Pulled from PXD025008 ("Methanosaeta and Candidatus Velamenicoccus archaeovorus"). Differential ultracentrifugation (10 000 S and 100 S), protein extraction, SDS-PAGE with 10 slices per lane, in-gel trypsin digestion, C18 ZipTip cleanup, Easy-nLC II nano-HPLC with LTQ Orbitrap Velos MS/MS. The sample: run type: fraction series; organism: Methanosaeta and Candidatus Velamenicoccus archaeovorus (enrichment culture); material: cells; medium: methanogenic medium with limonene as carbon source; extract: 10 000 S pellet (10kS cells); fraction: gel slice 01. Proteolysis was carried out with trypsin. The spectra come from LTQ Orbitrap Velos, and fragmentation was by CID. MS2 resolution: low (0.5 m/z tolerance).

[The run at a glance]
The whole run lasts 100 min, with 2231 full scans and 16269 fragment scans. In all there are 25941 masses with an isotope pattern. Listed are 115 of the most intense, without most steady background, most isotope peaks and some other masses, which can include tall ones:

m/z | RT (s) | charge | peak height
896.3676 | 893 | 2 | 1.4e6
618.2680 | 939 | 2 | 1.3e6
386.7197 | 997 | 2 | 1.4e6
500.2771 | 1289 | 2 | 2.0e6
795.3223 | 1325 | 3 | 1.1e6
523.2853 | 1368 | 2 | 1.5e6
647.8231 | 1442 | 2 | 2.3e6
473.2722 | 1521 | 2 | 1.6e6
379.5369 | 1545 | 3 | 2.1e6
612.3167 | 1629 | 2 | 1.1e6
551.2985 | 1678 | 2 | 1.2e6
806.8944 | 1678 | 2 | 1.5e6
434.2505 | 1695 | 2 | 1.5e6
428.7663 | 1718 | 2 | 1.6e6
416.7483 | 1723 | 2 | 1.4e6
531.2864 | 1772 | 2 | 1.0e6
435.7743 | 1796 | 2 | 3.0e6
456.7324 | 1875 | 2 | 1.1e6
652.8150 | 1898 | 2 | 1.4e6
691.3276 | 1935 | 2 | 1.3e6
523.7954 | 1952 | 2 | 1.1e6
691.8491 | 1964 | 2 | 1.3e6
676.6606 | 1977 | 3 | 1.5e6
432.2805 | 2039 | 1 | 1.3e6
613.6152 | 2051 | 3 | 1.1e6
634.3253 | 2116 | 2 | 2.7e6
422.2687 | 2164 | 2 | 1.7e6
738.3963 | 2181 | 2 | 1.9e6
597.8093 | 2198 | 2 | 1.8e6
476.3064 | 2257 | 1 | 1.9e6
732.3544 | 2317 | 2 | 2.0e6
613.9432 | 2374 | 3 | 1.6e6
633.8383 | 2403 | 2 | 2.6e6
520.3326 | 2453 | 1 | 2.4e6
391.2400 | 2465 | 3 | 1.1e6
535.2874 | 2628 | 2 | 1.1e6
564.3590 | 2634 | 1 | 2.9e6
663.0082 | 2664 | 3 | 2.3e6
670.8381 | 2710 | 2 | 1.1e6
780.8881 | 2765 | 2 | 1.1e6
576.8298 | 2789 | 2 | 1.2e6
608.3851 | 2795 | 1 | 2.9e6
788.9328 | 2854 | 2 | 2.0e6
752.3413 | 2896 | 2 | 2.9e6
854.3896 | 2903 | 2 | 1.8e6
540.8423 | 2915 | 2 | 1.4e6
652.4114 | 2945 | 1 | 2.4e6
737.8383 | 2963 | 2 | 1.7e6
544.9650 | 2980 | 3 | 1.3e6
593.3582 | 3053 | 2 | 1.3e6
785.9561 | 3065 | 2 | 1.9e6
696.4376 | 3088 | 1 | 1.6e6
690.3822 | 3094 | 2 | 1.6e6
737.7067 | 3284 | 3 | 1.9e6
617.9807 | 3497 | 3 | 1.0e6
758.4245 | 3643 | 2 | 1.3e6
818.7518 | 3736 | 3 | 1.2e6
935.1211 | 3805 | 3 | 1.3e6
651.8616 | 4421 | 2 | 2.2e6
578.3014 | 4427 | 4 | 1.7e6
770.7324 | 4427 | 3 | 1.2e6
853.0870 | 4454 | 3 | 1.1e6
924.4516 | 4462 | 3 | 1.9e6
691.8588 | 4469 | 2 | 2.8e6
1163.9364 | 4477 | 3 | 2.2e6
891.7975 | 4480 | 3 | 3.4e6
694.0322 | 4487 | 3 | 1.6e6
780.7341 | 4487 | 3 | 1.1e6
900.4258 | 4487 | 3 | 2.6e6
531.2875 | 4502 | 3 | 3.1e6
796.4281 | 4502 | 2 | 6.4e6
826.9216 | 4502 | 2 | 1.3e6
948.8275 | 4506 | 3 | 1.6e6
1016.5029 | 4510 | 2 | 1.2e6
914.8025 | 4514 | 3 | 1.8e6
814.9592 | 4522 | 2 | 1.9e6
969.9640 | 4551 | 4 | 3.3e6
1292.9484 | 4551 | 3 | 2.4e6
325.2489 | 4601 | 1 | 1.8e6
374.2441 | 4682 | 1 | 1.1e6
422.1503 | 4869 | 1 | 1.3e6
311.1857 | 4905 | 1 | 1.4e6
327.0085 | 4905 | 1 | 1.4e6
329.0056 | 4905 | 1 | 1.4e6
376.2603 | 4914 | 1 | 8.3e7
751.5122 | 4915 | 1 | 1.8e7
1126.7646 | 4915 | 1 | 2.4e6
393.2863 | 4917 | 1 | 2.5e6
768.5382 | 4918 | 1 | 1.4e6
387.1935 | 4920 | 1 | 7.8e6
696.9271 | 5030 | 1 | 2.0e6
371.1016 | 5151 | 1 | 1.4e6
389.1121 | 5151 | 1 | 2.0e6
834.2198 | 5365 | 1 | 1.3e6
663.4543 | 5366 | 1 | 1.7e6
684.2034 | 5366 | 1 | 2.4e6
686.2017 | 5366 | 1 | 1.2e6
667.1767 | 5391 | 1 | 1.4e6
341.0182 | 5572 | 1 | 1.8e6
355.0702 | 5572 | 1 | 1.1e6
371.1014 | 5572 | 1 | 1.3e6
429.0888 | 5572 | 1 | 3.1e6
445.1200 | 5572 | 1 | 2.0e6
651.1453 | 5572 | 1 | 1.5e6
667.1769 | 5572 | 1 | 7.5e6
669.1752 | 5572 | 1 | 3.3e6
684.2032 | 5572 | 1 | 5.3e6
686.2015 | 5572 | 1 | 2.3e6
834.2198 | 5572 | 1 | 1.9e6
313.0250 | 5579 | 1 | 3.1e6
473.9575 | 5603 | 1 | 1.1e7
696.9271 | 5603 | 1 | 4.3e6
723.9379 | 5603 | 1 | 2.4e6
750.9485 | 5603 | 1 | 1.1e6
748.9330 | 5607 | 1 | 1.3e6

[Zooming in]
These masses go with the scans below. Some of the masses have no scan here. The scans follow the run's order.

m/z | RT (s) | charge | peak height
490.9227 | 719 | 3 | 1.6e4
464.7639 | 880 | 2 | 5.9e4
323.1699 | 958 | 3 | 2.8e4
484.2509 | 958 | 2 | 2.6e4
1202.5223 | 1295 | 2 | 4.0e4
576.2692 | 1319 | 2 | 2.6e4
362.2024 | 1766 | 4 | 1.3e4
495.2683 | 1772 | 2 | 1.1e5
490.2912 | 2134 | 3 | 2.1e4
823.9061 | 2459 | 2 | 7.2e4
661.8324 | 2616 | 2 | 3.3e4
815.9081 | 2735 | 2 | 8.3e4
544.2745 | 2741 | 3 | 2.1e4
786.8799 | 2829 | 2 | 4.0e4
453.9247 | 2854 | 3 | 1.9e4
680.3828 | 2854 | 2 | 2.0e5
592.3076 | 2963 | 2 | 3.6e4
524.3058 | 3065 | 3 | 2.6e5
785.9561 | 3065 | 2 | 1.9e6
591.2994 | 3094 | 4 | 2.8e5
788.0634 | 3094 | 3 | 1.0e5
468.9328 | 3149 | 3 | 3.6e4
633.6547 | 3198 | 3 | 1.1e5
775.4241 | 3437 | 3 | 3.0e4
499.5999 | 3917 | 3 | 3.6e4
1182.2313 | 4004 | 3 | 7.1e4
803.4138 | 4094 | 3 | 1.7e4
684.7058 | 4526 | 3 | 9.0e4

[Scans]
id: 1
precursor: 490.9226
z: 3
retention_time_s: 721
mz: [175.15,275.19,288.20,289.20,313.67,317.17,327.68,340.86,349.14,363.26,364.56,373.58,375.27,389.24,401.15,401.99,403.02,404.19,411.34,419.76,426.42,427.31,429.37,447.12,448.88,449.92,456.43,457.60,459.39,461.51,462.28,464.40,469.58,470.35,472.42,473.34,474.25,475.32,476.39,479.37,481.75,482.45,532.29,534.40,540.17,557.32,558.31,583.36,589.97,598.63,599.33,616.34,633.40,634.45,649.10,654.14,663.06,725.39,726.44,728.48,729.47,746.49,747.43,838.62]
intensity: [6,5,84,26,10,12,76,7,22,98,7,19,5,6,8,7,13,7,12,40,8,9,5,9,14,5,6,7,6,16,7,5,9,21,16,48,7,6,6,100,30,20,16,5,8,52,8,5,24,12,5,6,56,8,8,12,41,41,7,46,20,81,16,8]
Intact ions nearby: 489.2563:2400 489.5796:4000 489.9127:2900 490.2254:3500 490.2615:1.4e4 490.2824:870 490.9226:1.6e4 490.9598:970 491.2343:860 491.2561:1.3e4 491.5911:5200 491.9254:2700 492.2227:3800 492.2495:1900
Peak labels: -
Possible sequences: unassigned

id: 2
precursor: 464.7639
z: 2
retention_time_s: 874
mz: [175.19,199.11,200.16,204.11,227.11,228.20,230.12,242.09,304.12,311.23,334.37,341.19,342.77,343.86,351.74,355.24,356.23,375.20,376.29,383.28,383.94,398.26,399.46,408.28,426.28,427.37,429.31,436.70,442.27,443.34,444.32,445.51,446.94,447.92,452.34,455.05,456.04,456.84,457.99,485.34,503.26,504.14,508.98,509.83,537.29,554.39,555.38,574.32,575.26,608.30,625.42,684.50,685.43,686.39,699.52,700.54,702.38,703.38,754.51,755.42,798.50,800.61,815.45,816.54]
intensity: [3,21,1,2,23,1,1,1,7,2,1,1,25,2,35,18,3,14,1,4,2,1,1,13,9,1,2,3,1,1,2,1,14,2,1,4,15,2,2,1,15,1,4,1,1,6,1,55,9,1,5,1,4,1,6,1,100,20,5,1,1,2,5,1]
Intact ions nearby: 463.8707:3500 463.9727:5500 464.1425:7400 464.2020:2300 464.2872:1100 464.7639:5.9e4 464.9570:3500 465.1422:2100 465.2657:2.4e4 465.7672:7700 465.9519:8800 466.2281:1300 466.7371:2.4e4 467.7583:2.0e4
Peak labels: 175.19 -> y1 | 199.11 -> a2 | 227.11 -> b2 | 304.12 -> y2 | 342.77 -> y6-H2O(2+) | 351.74 -> y6(2+) | 355.24 -> b3 | 356.23 -> b3 isotope | 375.20 -> y3 | 376.29 -> y3 isotope | 408.28 -> b4-H2O or y7(2+) | 426.28 -> b4 | 427.37 -> b4 isotope | 456.04 -> parent-H2O(2+) | 503.26 -> y4 | 504.14 -> y4 isotope | 554.39 -> b5 | 555.38 -> b5 isotope | 574.32 -> y5 | 575.26 -> y5 isotope | 625.42 -> b6 | 685.43 -> y6-NH3 | 686.39 -> y6-NH3 isotope | 702.38 -> y6 | 703.38 -> y6 isotope | 754.51 -> b7 | 755.42 -> b7 isotope | 815.45 -> y7 | 816.54 -> y7 isotope
Possible sequences:
  ILQAQAER [0.99]

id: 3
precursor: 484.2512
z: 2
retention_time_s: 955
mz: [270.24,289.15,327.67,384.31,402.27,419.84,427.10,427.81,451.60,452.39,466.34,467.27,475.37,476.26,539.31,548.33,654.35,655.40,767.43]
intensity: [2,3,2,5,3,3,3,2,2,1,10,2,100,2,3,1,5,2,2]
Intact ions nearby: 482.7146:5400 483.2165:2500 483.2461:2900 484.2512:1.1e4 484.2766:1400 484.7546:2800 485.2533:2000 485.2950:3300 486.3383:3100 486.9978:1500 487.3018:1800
Peak labels: 289.15 -> y2 | 402.27 -> y3 | 419.84 -> y7(2+) | 475.37 -> parent-H2O(2+) | 539.31 -> y4 | 654.35 -> y5 | 655.40 -> y5 isotope
Possible sequences:
  EAIDHINR [0.99]

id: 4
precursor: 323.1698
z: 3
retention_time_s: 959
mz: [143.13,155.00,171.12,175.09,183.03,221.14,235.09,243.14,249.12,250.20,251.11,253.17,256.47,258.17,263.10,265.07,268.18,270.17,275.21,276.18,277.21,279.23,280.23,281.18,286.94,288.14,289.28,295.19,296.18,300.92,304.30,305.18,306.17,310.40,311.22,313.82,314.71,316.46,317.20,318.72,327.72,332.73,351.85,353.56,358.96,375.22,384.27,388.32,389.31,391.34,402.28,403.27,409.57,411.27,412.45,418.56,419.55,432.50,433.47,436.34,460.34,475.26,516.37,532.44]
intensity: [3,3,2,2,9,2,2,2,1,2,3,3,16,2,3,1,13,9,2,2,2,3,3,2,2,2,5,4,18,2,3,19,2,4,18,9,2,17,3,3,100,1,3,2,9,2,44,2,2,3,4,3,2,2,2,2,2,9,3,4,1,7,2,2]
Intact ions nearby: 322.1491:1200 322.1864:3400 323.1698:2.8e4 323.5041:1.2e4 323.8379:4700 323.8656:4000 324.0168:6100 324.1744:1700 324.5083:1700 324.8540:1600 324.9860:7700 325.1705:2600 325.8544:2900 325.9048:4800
Peak labels: 183.03 -> b2-H2O | 270.17 -> y4(2+) | 289.28 -> y2 | 296.18 -> b3-H2O | 327.72 -> y5(2+) | 384.27 -> y6(2+) or y3-H2O | 402.28 -> y3
Possible sequences:
  EAIDHINR [0.99]

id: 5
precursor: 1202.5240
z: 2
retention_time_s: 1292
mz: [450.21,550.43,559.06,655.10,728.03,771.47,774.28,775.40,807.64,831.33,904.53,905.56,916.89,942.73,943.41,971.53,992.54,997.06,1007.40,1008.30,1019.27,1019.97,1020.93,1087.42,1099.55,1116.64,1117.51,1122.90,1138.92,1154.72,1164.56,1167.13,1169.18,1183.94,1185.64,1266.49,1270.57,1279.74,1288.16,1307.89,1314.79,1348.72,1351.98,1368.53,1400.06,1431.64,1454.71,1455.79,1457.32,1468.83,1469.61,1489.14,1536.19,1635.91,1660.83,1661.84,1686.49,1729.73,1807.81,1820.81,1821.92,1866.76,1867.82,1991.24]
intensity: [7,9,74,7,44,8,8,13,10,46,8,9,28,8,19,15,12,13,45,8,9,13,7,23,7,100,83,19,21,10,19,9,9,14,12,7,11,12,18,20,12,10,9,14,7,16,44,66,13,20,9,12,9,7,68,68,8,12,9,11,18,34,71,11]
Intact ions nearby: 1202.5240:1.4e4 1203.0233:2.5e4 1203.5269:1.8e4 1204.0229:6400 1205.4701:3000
Peak labels: -
Possible sequences: none found

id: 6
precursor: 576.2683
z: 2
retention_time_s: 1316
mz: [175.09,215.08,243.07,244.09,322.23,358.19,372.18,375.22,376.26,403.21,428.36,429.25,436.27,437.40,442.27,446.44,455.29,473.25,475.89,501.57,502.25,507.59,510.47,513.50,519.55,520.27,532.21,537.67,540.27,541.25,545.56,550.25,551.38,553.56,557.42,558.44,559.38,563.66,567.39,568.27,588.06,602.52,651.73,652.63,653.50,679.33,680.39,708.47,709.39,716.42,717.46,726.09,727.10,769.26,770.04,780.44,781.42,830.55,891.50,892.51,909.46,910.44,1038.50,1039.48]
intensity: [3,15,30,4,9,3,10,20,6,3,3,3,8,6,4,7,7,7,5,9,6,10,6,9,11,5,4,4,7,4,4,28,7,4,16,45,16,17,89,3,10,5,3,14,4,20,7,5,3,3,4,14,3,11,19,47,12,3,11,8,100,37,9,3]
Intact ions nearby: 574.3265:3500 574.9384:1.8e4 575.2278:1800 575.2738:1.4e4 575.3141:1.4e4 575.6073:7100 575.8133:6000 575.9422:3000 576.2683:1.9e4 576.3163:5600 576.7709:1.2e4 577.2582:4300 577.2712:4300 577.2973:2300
Peak labels: 175.09 -> y1 | 215.08 -> a2 | 243.07 -> b2 | 322.23 -> y2 | 372.18 -> b3 | 436.27 -> y3 | 473.25 -> b4 | 550.25 -> y4 | 551.38 -> y4 isotope | 567.39 -> parent-H2O(2+) | 679.33 -> y5 | 680.39 -> y5 isotope | 716.42 -> b6 | 780.44 -> y6 | 781.42 -> y6 isotope | 891.50 -> y7-H2O | 892.51 -> y7-H2O isotope | 909.46 -> y7 | 910.44 -> y7 isotope | 1038.50 -> y8 | 1039.48 -> y8 isotope
Possible sequences:
  IEETENNFR [0.99]

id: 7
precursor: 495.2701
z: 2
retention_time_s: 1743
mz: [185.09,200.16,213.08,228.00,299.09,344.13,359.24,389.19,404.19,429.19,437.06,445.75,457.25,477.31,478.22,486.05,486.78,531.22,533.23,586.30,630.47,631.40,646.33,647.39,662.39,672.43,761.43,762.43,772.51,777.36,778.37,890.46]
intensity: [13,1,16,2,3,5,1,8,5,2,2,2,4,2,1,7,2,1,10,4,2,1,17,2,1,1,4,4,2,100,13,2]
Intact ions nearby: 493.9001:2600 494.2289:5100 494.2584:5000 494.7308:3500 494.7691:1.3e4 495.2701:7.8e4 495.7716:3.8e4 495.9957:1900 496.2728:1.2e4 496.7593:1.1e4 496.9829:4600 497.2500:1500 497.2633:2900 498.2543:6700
Peak labels: 185.09 -> a2 | 213.08 -> b2 | 344.13 -> b3 | 389.19 -> y7(2+) | 404.19 -> y4 | 445.75 -> y8(2+) | 457.25 -> b4 | 533.23 -> y5 | 586.30 -> b5 | 646.33 -> y6 | 647.39 -> y6 isotope | 777.36 -> y7 | 778.37 -> y7 isotope
Possible sequences:
  VIMIEGEAK [0.99]

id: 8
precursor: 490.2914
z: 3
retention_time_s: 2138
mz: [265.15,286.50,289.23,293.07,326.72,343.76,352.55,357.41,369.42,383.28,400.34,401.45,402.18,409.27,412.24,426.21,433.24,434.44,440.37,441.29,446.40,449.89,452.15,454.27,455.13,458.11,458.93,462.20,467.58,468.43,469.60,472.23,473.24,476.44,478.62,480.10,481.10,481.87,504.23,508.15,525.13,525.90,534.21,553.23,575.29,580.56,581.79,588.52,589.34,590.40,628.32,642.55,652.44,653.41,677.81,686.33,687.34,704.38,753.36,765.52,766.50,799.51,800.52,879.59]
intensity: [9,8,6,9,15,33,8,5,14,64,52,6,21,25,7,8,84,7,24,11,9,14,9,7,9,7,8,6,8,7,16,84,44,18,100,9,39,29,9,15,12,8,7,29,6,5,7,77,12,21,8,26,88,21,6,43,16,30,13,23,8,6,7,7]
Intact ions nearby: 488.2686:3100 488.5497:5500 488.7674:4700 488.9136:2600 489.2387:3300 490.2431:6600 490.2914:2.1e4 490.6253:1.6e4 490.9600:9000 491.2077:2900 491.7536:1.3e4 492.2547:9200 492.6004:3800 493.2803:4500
Peak labels: 289.23 -> y2 | 326.72 -> b6(2+) | 352.55 -> y6(2+) | 383.28 -> b7(2+) | 402.18 -> y3 | 409.27 -> y7(2+) | 440.37 -> b8(2+) | 454.27 -> b4 | 458.93 -> y8(2+) | 472.23 -> y4-NH3 | 590.40 -> y5 | 652.44 -> b6 | 653.41 -> b6 isotope | 704.38 -> y6 | 765.52 -> b7 | 766.50 -> b7 isotope | 879.59 -> b8
Possible sequences:
  TRVPVVINTSLNR [0.99]

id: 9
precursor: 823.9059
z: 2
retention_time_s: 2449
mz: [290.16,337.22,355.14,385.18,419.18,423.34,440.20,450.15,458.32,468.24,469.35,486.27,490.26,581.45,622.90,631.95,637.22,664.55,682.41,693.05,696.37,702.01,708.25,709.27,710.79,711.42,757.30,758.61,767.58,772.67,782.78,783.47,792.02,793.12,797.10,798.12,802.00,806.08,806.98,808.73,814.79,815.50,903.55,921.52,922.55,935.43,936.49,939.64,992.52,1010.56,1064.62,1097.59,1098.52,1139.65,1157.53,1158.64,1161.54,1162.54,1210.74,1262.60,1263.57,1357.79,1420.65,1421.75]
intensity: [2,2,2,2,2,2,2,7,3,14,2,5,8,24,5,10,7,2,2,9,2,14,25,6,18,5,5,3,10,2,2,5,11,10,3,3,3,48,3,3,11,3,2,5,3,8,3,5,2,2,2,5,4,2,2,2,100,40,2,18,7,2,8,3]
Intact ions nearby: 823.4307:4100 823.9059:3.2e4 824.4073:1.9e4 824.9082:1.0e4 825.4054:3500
Peak labels: 290.16 -> y2 | 419.18 -> y3 | 458.32 -> a5 | 468.24 -> b5-H2O or y8(2+) | 486.27 -> b5 | 490.26 -> y4 | 581.45 -> y10(2+) | 631.95 -> y11(2+) | 637.22 -> y5 | 702.01 -> y13-H2O(2+) | 708.25 -> y6 | 709.27 -> y6 isotope | 710.79 -> y13(2+) | 767.58 -> y14(2+) | 814.79 -> parent-H2O(2+) | 921.52 -> b9-H2O | 935.43 -> y8 | 936.49 -> y8 isotope | 939.64 -> b9 | 992.52 -> b10-H2O | 1010.56 -> b10 | 1139.65 -> b11-H2O | 1157.53 -> b11 | 1158.64 -> b11 isotope | 1161.54 -> y10 | 1162.54 -> y10 isotope | 1262.60 -> y11 | 1263.57 -> y11 isotope | 1357.79 -> b13 | 1420.65 -> y13 | 1421.75 -> y13 isotope
Possible sequences:
  ILGTTPENIAM(+15.99)AEDR [0.99]

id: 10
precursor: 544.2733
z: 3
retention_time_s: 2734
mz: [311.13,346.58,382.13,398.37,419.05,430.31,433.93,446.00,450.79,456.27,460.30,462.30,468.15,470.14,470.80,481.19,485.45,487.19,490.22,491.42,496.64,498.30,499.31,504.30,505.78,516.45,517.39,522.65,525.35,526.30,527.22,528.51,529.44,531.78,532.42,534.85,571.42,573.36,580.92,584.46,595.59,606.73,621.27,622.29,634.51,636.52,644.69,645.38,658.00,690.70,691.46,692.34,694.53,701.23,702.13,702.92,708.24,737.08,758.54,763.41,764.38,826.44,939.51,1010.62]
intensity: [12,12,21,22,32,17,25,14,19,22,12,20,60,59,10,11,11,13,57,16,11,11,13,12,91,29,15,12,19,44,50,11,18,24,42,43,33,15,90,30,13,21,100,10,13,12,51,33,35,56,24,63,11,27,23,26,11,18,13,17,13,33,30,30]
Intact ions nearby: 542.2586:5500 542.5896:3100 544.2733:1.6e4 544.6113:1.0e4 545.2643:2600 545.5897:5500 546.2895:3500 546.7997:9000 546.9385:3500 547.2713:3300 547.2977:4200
Against scan 9, this peptide measures about 16.00 Da lighter. The peaks in common include that scan's b9, b10, y3 and y4. Shifted by that mass, divided by the ion's charge: that scan's y5 to 621.27, y6 to 692.34, y10(2+) to 573.36, y13(2+) to 702.92.
Peak labels: 311.13 -> y5(2+) | 419.05 -> y3 | 460.30 -> y8(2+) | 470.14 -> b9(2+) | 490.22 -> y4 | 491.42 -> y4 isotope | 505.78 -> b10(2+) | 571.42 -> b11(2+) | 573.36 -> y10(2+) | 606.73 -> b12(2+) | 621.27 -> y5 | 622.29 -> y5 isotope | 692.34 -> y6 | 702.92 -> y13(2+) | 826.44 -> b8 | 939.51 -> b9 | 1010.62 -> b10
Possible sequences:
  ILGTTPENIAMAEDR [0.99]

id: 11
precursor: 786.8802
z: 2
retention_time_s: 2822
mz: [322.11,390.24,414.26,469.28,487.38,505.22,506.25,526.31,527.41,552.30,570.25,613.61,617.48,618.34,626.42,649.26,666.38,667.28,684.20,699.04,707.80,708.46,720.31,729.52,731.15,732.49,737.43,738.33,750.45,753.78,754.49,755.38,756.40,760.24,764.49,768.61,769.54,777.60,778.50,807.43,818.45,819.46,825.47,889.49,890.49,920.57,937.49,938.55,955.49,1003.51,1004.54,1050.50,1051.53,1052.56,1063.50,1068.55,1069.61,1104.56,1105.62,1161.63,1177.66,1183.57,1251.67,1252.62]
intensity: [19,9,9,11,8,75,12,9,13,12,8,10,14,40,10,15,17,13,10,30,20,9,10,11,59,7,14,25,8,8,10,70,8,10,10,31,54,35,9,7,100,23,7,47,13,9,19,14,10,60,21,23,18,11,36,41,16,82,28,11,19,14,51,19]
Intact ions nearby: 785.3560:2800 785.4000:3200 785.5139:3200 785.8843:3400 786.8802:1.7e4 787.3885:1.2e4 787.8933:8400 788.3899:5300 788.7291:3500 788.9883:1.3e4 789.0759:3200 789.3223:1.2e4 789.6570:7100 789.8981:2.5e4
Peak labels: 322.11 -> b3 | 390.24 -> y3 | 469.28 -> b4 | 487.38 -> y4-H2O | 505.22 -> y4 | 506.25 -> y4 isotope | 552.30 -> b5-H2O | 570.25 -> b5 | 618.34 -> y5 | 626.42 -> y11(2+) | 666.38 -> b6-H2O | 684.20 -> b6 | 737.43 -> b7-H2O | 738.33 -> b7-NH3 | 755.38 -> b7 | 756.40 -> b7 isotope | 777.60 -> parent-H2O(2+) | 818.45 -> y7 | 819.46 -> y7 isotope | 825.47 -> b8-NH3 | 889.49 -> y8 | 890.49 -> y8 isotope | 937.49 -> b9-H2O | 938.55 -> b9-H2O isotope | 955.49 -> b9 | 1003.51 -> y9 | 1004.54 -> y9 isotope | 1050.50 -> b10-H2O | 1068.55 -> b10 | 1069.61 -> b10 isotope | 1104.56 -> y10 | 1105.62 -> y10 isotope | 1183.57 -> b11 | 1251.67 -> y11 | 1252.62 -> y11 isotope
Possible sequences:
  TGYFTNASLIDENK [0.99]

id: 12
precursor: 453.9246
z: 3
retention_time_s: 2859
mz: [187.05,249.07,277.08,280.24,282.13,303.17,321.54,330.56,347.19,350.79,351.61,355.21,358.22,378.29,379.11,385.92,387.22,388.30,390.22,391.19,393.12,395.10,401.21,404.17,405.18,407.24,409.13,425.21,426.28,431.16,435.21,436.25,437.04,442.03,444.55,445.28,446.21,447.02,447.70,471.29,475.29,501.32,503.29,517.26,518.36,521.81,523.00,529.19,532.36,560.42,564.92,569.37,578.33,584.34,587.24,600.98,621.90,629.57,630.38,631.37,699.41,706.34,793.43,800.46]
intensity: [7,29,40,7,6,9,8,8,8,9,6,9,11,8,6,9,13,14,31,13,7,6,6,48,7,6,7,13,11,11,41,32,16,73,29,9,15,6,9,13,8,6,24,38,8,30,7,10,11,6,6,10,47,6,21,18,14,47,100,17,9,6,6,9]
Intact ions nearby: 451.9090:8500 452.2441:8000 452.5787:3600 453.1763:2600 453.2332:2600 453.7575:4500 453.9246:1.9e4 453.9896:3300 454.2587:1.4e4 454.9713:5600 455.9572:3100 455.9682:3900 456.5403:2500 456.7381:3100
Peak labels: 187.05 -> b2 | 282.13 -> b3-H2O | 303.17 -> y3 | 330.56 -> y6(2+) | 350.79 -> b7(2+) | 387.22 -> y7(2+) | 401.21 -> b4 | 431.16 -> y4 | 529.19 -> b10(2+) | 532.36 -> y5 | 564.92 -> b11(2+) | 569.37 -> b6-H2O | 584.34 -> b12-H2O(2+) | 587.24 -> b6 or y11(2+)
Possible sequences:
  VSITSVLQTQAGR [0.99]

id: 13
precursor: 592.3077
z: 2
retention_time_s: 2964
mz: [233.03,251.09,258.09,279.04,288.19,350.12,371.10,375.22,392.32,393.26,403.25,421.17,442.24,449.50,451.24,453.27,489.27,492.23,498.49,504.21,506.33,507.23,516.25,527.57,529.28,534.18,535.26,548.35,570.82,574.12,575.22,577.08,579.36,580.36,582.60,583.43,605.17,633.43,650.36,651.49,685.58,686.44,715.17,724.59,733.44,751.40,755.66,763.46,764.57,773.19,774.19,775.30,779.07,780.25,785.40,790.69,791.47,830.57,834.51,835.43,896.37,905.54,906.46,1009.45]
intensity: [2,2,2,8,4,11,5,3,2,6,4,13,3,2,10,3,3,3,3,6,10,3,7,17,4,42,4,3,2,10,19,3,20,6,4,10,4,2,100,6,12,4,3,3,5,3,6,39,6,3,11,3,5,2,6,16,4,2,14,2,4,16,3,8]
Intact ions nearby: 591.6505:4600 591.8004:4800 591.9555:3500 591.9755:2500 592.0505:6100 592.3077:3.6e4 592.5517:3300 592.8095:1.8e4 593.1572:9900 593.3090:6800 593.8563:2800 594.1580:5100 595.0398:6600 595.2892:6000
Peak labels: 251.09 -> a2 | 279.04 -> b2 | 288.19 -> y2 | 350.12 -> b3 | 393.26 -> a4 | 403.25 -> b4-H2O | 421.17 -> b4 | 451.24 -> y3 | 453.27 -> y8(2+) | 516.25 -> b5-H2O | 534.18 -> b5 | 535.26 -> b5 isotope | 579.36 -> y4 | 580.36 -> y4 isotope | 583.43 -> parent-H2O(2+) | 633.43 -> y5-NH3 | 650.36 -> y5 | 651.49 -> y5 isotope | 733.44 -> b7 | 763.46 -> y6 | 764.57 -> y6 isotope | 834.51 -> y7 | 835.43 -> y7 isotope | 896.37 -> b8 | 905.54 -> y8 | 906.46 -> y8 isotope | 1009.45 -> b9
Possible sequences:
  YDAAIAQYLR [0.99]

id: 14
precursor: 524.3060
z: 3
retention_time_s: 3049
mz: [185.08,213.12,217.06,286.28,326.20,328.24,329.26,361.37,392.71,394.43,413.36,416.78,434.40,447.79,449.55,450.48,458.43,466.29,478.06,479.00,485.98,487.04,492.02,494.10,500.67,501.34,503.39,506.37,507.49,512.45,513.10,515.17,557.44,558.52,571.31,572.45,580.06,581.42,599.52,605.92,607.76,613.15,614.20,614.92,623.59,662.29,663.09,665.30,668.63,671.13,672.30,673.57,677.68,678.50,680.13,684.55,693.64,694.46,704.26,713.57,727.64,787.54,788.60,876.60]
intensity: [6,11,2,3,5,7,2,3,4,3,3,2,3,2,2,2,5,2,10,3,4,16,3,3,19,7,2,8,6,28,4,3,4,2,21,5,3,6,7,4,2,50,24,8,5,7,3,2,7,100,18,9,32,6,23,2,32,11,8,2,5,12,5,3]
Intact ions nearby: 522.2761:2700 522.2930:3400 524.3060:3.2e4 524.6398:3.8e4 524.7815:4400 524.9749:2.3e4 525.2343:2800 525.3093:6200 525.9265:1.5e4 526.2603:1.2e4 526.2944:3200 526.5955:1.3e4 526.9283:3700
Peak labels: 213.12 -> b2 | 326.20 -> b3 | 361.37 -> y3 | 394.43 -> y7(2+) | 413.36 -> b4 | 458.43 -> y8(2+) | 478.06 -> y9-H2O(2+) | 487.04 -> y9(2+) | 500.67 -> b10(2+) | 571.31 -> y5 | 572.45 -> y5 isotope | 581.42 -> b6-H2O | 599.52 -> b6 | 671.13 -> y13-H2O(2+) | 680.13 -> y13(2+) | 787.54 -> y7 | 788.60 -> y7 isotope
Possible sequences:
  VLLSSVGQDTPILTK [0.99]

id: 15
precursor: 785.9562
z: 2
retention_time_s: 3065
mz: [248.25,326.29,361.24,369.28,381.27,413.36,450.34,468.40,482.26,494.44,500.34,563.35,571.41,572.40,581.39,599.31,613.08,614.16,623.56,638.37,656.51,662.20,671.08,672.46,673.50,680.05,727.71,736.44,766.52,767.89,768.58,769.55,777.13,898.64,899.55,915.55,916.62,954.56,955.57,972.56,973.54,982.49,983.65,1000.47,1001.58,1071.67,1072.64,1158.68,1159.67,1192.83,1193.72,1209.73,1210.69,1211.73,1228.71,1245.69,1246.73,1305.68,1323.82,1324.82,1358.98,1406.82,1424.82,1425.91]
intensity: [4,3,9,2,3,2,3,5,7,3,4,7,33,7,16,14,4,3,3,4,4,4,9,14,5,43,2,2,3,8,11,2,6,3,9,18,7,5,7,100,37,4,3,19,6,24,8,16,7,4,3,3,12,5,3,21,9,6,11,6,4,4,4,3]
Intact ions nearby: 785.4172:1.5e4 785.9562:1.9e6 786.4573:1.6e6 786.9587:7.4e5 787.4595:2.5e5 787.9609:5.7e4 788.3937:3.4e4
The same neutral mass as scan 14, in a different charge state and at about the same time. Shared peaks include scan 14's b3, b4, b6, y3, y5 and y13(2+).
Peak labels: 248.25 -> y2 | 326.29 -> b3 | 361.24 -> y3 | 413.36 -> b4 | 482.26 -> b5-H2O | 500.34 -> b5 | 571.41 -> y5 | 572.40 -> y5 isotope | 581.39 -> b6-H2O | 599.31 -> b6 | 623.56 -> y12(2+) | 638.37 -> b7-H2O | 656.51 -> b7 | 671.08 -> y13-H2O(2+) | 672.46 -> y6 | 673.50 -> y6 isotope | 680.05 -> y13(2+) | 736.44 -> y14(2+) | 766.52 -> b8-H2O | 777.13 -> parent-H2O(2+) | 899.55 -> b9 | 915.55 -> y8 | 916.62 -> y8 isotope | 954.56 -> y9-H2O | 955.57 -> y9-NH3 | 972.56 -> y9 | 973.54 -> y9 isotope | 982.49 -> b10-H2O | 1000.47 -> b10 | 1001.58 -> b10 isotope | 1071.67 -> y10 | 1072.64 -> y10 isotope | 1158.68 -> y11 | 1159.67 -> y11 isotope | 1192.83 -> b12-H2O | 1210.69 -> b12 | 1211.73 -> b12 isotope | 1228.71 -> y12-NH3 | 1245.69 -> y12 | 1246.73 -> y12 isotope | 1305.68 -> b13-H2O | 1323.82 -> b13 | 1324.82 -> b13 isotope | 1406.82 -> b14-H2O | 1424.82 -> b14 | 1425.91 -> b14 isotope
Possible sequences:
  VLLSSVGQDTPILTK [0.99]

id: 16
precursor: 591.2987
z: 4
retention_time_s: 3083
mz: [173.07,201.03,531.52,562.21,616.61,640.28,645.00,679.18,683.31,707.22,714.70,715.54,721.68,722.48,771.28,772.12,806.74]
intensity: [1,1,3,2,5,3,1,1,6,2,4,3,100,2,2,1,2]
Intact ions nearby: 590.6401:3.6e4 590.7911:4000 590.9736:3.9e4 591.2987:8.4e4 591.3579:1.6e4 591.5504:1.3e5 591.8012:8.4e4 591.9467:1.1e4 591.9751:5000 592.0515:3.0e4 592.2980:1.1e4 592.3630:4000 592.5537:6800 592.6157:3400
Peak labels: 531.52 -> y10(2+) | 640.28 -> y18(3+) | 683.31 -> y19(3+) | 721.68 -> y20(3+)
Possible sequences:
  SIDEAYHEEGGIAILHGNLAPR [0.90]

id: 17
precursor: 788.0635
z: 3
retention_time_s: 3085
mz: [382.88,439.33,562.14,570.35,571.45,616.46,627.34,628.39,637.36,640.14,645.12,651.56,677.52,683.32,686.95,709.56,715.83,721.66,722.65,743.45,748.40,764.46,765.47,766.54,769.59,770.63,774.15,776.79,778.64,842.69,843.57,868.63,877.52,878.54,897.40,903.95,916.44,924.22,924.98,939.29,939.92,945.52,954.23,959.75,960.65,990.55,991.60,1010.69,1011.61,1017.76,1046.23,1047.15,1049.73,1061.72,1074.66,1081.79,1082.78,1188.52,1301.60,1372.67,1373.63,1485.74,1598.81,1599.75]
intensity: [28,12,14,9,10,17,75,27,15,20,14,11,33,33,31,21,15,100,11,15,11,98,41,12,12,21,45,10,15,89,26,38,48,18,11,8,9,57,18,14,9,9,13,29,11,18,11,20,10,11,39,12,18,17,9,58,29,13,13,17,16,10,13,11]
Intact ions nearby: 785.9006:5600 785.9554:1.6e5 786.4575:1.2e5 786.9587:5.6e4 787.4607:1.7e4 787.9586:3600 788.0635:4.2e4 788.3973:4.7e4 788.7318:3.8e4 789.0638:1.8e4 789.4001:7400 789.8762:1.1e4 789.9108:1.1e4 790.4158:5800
The same neutral mass as scan 16, at another charge and at about the same time. The peaks in common include that scan's y18(3+), y19(3+) and y20(3+).
Peak labels: 382.88 -> y7(2+) | 439.33 -> y8(2+) or y4-NH3 | 562.14 -> y16(3+) | 570.35 -> y5 | 616.46 -> y12(2+) or y17(3+) | 627.34 -> y6 | 628.39 -> y6 isotope | 640.14 -> y18(3+) | 645.12 -> y13(2+) | 651.56 -> b12(2+) | 683.32 -> y19(3+) | 686.95 -> b13(2+) | 709.56 -> y14(2+) | 721.66 -> y20(3+) | 743.45 -> b14(2+) | 764.46 -> y7 | 765.47 -> y7 isotope | 774.15 -> y15(2+) | 842.69 -> y16(2+) | 868.63 -> b16(2+) | 877.52 -> y8 | 878.54 -> y8 isotope | 897.40 -> b17(2+) | 924.22 -> y17(2+) | 954.23 -> b18(2+) | 959.75 -> y18(2+) | 990.55 -> y9 | 991.60 -> y9 isotope | 1010.69 -> b19(2+) | 1046.23 -> b20(2+) | 1061.72 -> y10 | 1081.79 -> y20(2+) | 1188.52 -> b11 | 1301.60 -> b12 | 1372.67 -> b13 | 1373.63 -> b13 isotope | 1485.74 -> b14 | 1598.81 -> b15 | 1599.75 -> b15 isotope
Possible sequences:
  SIDEAYHEEGGIAILHGNLAPR [0.99]

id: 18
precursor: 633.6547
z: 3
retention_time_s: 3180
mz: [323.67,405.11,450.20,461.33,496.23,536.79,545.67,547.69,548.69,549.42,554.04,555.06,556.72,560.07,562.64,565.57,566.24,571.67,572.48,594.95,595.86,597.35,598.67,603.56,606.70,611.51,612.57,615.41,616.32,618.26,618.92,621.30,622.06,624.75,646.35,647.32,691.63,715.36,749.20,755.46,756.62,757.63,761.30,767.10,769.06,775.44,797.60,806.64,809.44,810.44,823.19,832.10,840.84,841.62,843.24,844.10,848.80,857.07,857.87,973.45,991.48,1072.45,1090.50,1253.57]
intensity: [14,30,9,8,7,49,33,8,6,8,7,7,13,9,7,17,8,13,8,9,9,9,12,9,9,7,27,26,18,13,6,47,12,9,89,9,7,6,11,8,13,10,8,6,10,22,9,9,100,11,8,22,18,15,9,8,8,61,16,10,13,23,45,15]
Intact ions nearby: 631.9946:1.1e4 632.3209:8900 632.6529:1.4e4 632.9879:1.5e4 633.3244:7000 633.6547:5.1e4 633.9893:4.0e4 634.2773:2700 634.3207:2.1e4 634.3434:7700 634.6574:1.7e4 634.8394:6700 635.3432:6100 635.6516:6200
Peak labels: 323.67 -> y6(2+) | 405.11 -> y7(2+) | 450.20 -> y4 | 536.79 -> b10-H2O(2+) | 545.67 -> b10(2+) | 549.42 -> y5 | 562.64 -> y10(2+) | 612.57 -> y11(2+) | 618.26 -> b11-H2O(2+) | 646.35 -> y6 | 647.32 -> y6 isotope | 769.06 -> b14(2+) | 775.44 -> b7 | 809.44 -> y7 | 810.44 -> y7 isotope | 973.45 -> b9-H2O | 991.48 -> b9 | 1090.50 -> b10 | 1253.57 -> b11
Possible sequences:
  ALYEQAVDTVYPVSSTR [0.99]

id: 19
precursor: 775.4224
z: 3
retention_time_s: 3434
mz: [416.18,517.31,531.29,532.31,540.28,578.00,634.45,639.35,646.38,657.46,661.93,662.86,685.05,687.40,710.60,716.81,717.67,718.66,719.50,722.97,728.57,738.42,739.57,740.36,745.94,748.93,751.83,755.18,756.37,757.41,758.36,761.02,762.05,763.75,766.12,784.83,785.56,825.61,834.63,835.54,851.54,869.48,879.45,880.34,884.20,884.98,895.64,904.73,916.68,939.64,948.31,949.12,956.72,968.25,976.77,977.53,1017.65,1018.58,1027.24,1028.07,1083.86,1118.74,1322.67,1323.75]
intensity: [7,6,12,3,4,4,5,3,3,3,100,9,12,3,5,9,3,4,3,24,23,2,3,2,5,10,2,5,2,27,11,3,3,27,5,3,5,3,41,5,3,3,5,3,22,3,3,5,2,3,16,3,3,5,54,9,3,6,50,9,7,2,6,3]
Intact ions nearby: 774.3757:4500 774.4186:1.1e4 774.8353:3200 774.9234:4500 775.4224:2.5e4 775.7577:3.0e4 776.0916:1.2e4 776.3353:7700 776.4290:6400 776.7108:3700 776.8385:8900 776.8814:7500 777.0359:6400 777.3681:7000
Peak labels: 517.31 -> y5 | 540.28 -> b6-H2O | 578.00 -> y11(2+) | 634.45 -> y12(2+) | 639.35 -> b7-H2O | 657.46 -> b7 | 685.05 -> y13(2+) | 687.40 -> y7 | 722.97 -> y21(3+) | 728.57 -> y14(2+) | 738.42 -> b8-H2O | 762.05 -> b15(2+) | 834.63 -> y16(2+) | 851.54 -> b9-H2O | 869.48 -> b9 | 884.20 -> y17(2+) | 916.68 -> y9 | 948.31 -> y18(2+) | 956.72 -> b10 | 976.77 -> y19(2+) | 1017.65 -> y10 | 1027.24 -> y20(2+)
Possible sequences:
  ASLTGQVVLSTLHTNDAVGAITR [0.99]

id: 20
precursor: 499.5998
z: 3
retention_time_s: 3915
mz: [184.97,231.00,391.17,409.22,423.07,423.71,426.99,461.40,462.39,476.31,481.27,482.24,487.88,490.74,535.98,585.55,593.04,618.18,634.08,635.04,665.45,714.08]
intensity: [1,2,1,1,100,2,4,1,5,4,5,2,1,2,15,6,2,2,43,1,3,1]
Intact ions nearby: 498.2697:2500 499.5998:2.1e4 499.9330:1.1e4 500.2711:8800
Peak labels: 231.00 -> b2 | 423.07 -> y12(3+) | 462.39 -> y9(2+) | 535.98 -> y10(2+) | 585.55 -> y11(2+) | 634.08 -> y12(2+)
Possible sequences:
  DDPVFAAILHSGVR [0.90]

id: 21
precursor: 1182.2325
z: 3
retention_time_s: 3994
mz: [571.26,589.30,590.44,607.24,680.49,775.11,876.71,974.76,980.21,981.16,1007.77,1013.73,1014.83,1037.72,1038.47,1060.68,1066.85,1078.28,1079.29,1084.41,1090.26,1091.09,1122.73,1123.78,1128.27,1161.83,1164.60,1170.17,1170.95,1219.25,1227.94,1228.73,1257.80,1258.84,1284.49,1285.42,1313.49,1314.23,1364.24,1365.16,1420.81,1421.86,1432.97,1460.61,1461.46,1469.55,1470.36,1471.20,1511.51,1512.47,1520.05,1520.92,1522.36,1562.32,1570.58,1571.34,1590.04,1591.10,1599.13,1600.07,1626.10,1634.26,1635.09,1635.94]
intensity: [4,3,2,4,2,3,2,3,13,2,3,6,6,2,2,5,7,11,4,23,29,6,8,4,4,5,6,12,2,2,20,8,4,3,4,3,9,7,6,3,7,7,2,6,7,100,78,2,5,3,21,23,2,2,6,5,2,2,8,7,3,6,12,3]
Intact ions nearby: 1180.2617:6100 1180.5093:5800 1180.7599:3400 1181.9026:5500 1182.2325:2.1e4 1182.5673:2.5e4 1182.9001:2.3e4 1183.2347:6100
Peak labels: -
Possible sequences: unassigned

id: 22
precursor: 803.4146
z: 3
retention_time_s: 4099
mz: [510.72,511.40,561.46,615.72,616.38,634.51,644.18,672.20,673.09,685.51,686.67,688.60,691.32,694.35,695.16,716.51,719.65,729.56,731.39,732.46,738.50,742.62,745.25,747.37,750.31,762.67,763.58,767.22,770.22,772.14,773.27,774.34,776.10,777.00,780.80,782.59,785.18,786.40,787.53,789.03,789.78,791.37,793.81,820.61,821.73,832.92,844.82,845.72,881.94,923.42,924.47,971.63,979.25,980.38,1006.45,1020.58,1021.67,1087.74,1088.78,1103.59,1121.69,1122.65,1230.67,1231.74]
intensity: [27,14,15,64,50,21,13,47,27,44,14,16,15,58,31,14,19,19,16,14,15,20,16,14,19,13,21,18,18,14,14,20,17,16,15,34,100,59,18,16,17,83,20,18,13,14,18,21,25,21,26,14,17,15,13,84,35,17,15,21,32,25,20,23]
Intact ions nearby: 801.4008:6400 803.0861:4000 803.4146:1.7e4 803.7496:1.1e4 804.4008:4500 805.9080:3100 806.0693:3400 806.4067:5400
Peak labels: 561.46 -> y5 or y11(2+) | 644.18 -> b12(2+) | 685.51 -> b13-H2O(2+) | 694.35 -> b13(2+) | 716.51 -> b6 | 923.42 -> y9 | 1020.58 -> y10 | 1021.67 -> y10 isotope | 1087.74 -> b21(2+) | 1121.69 -> y11 | 1122.65 -> y11 isotope
Possible sequences:
  VRSEIMELLGSATPGFGTQAQSK with an M+1 precursor [0.80]

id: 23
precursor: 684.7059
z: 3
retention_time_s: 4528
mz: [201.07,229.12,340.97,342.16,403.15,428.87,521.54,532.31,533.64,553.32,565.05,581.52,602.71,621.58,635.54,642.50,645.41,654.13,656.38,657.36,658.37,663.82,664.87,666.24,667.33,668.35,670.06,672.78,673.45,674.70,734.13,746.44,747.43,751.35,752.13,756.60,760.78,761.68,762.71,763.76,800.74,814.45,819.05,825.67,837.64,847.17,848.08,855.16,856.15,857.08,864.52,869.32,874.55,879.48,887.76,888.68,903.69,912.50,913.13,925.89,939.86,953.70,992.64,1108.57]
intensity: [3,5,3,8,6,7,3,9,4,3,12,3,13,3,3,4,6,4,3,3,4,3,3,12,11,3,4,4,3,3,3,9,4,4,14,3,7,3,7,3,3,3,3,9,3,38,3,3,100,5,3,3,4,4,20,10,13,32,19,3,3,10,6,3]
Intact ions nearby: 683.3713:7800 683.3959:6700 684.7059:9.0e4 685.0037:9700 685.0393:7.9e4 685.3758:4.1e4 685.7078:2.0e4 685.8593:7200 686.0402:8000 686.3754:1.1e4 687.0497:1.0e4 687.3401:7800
Peak labels: 229.12 -> b2 | 342.16 -> b3 | 532.31 -> y5 | 645.41 -> y6 | 746.44 -> y7 | 747.43 -> y7 isotope | 752.13 -> b13-H2O(2+) | 825.67 -> b14(2+) | 847.17 -> y15-H2O(2+) | 856.15 -> y15(2+) | 874.55 -> y8 | 879.48 -> b8 | 903.69 -> y16-H2O(2+) | 912.50 -> y16(2+) | 953.70 -> b17(2+) | 992.64 -> b9
Possible sequences:
  DILPPETILWQTIEGQAK [0.99]

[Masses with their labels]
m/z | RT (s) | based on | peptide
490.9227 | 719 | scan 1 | no label
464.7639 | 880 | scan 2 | ILQAQAER
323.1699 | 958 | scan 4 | EAIDHINR
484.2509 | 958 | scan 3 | EAIDHINR
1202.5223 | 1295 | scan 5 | no label
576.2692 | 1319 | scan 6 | IEETENNFR
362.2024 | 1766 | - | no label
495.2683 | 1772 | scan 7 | VIMIEGEAK
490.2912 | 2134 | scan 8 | TRVPVVINTSLNR
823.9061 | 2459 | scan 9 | ILGTTPENIAM(+15.99)AEDR
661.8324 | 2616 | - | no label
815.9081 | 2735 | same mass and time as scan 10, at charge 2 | ILGTTPENIAMAEDR
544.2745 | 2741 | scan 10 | ILGTTPENIAMAEDR
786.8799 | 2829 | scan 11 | TGYFTNASLIDENK
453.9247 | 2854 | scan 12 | VSITSVLQTQAGR
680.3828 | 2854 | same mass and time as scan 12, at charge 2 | VSITSVLQTQAGR
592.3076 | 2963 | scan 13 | YDAAIAQYLR
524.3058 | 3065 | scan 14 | VLLSSVGQDTPILTK
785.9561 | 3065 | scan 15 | VLLSSVGQDTPILTK
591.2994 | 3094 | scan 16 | SIDEAYHEEGGIAILHGNLAPR
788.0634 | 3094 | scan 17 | SIDEAYHEEGGIAILHGNLAPR
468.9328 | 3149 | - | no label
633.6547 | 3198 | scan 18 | ALYEQAVDTVYPVSSTR
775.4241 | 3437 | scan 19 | ASLTGQVVLSTLHTNDAVGAITR
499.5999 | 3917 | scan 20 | DDPVFAAILHSGVR
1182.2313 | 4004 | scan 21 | no label
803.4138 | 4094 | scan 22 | VRSEIMELLGSATPGFGTQAQSK with an M+1 precursor (uncertain)
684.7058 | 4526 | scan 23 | DILPPETILWQTIEGQAK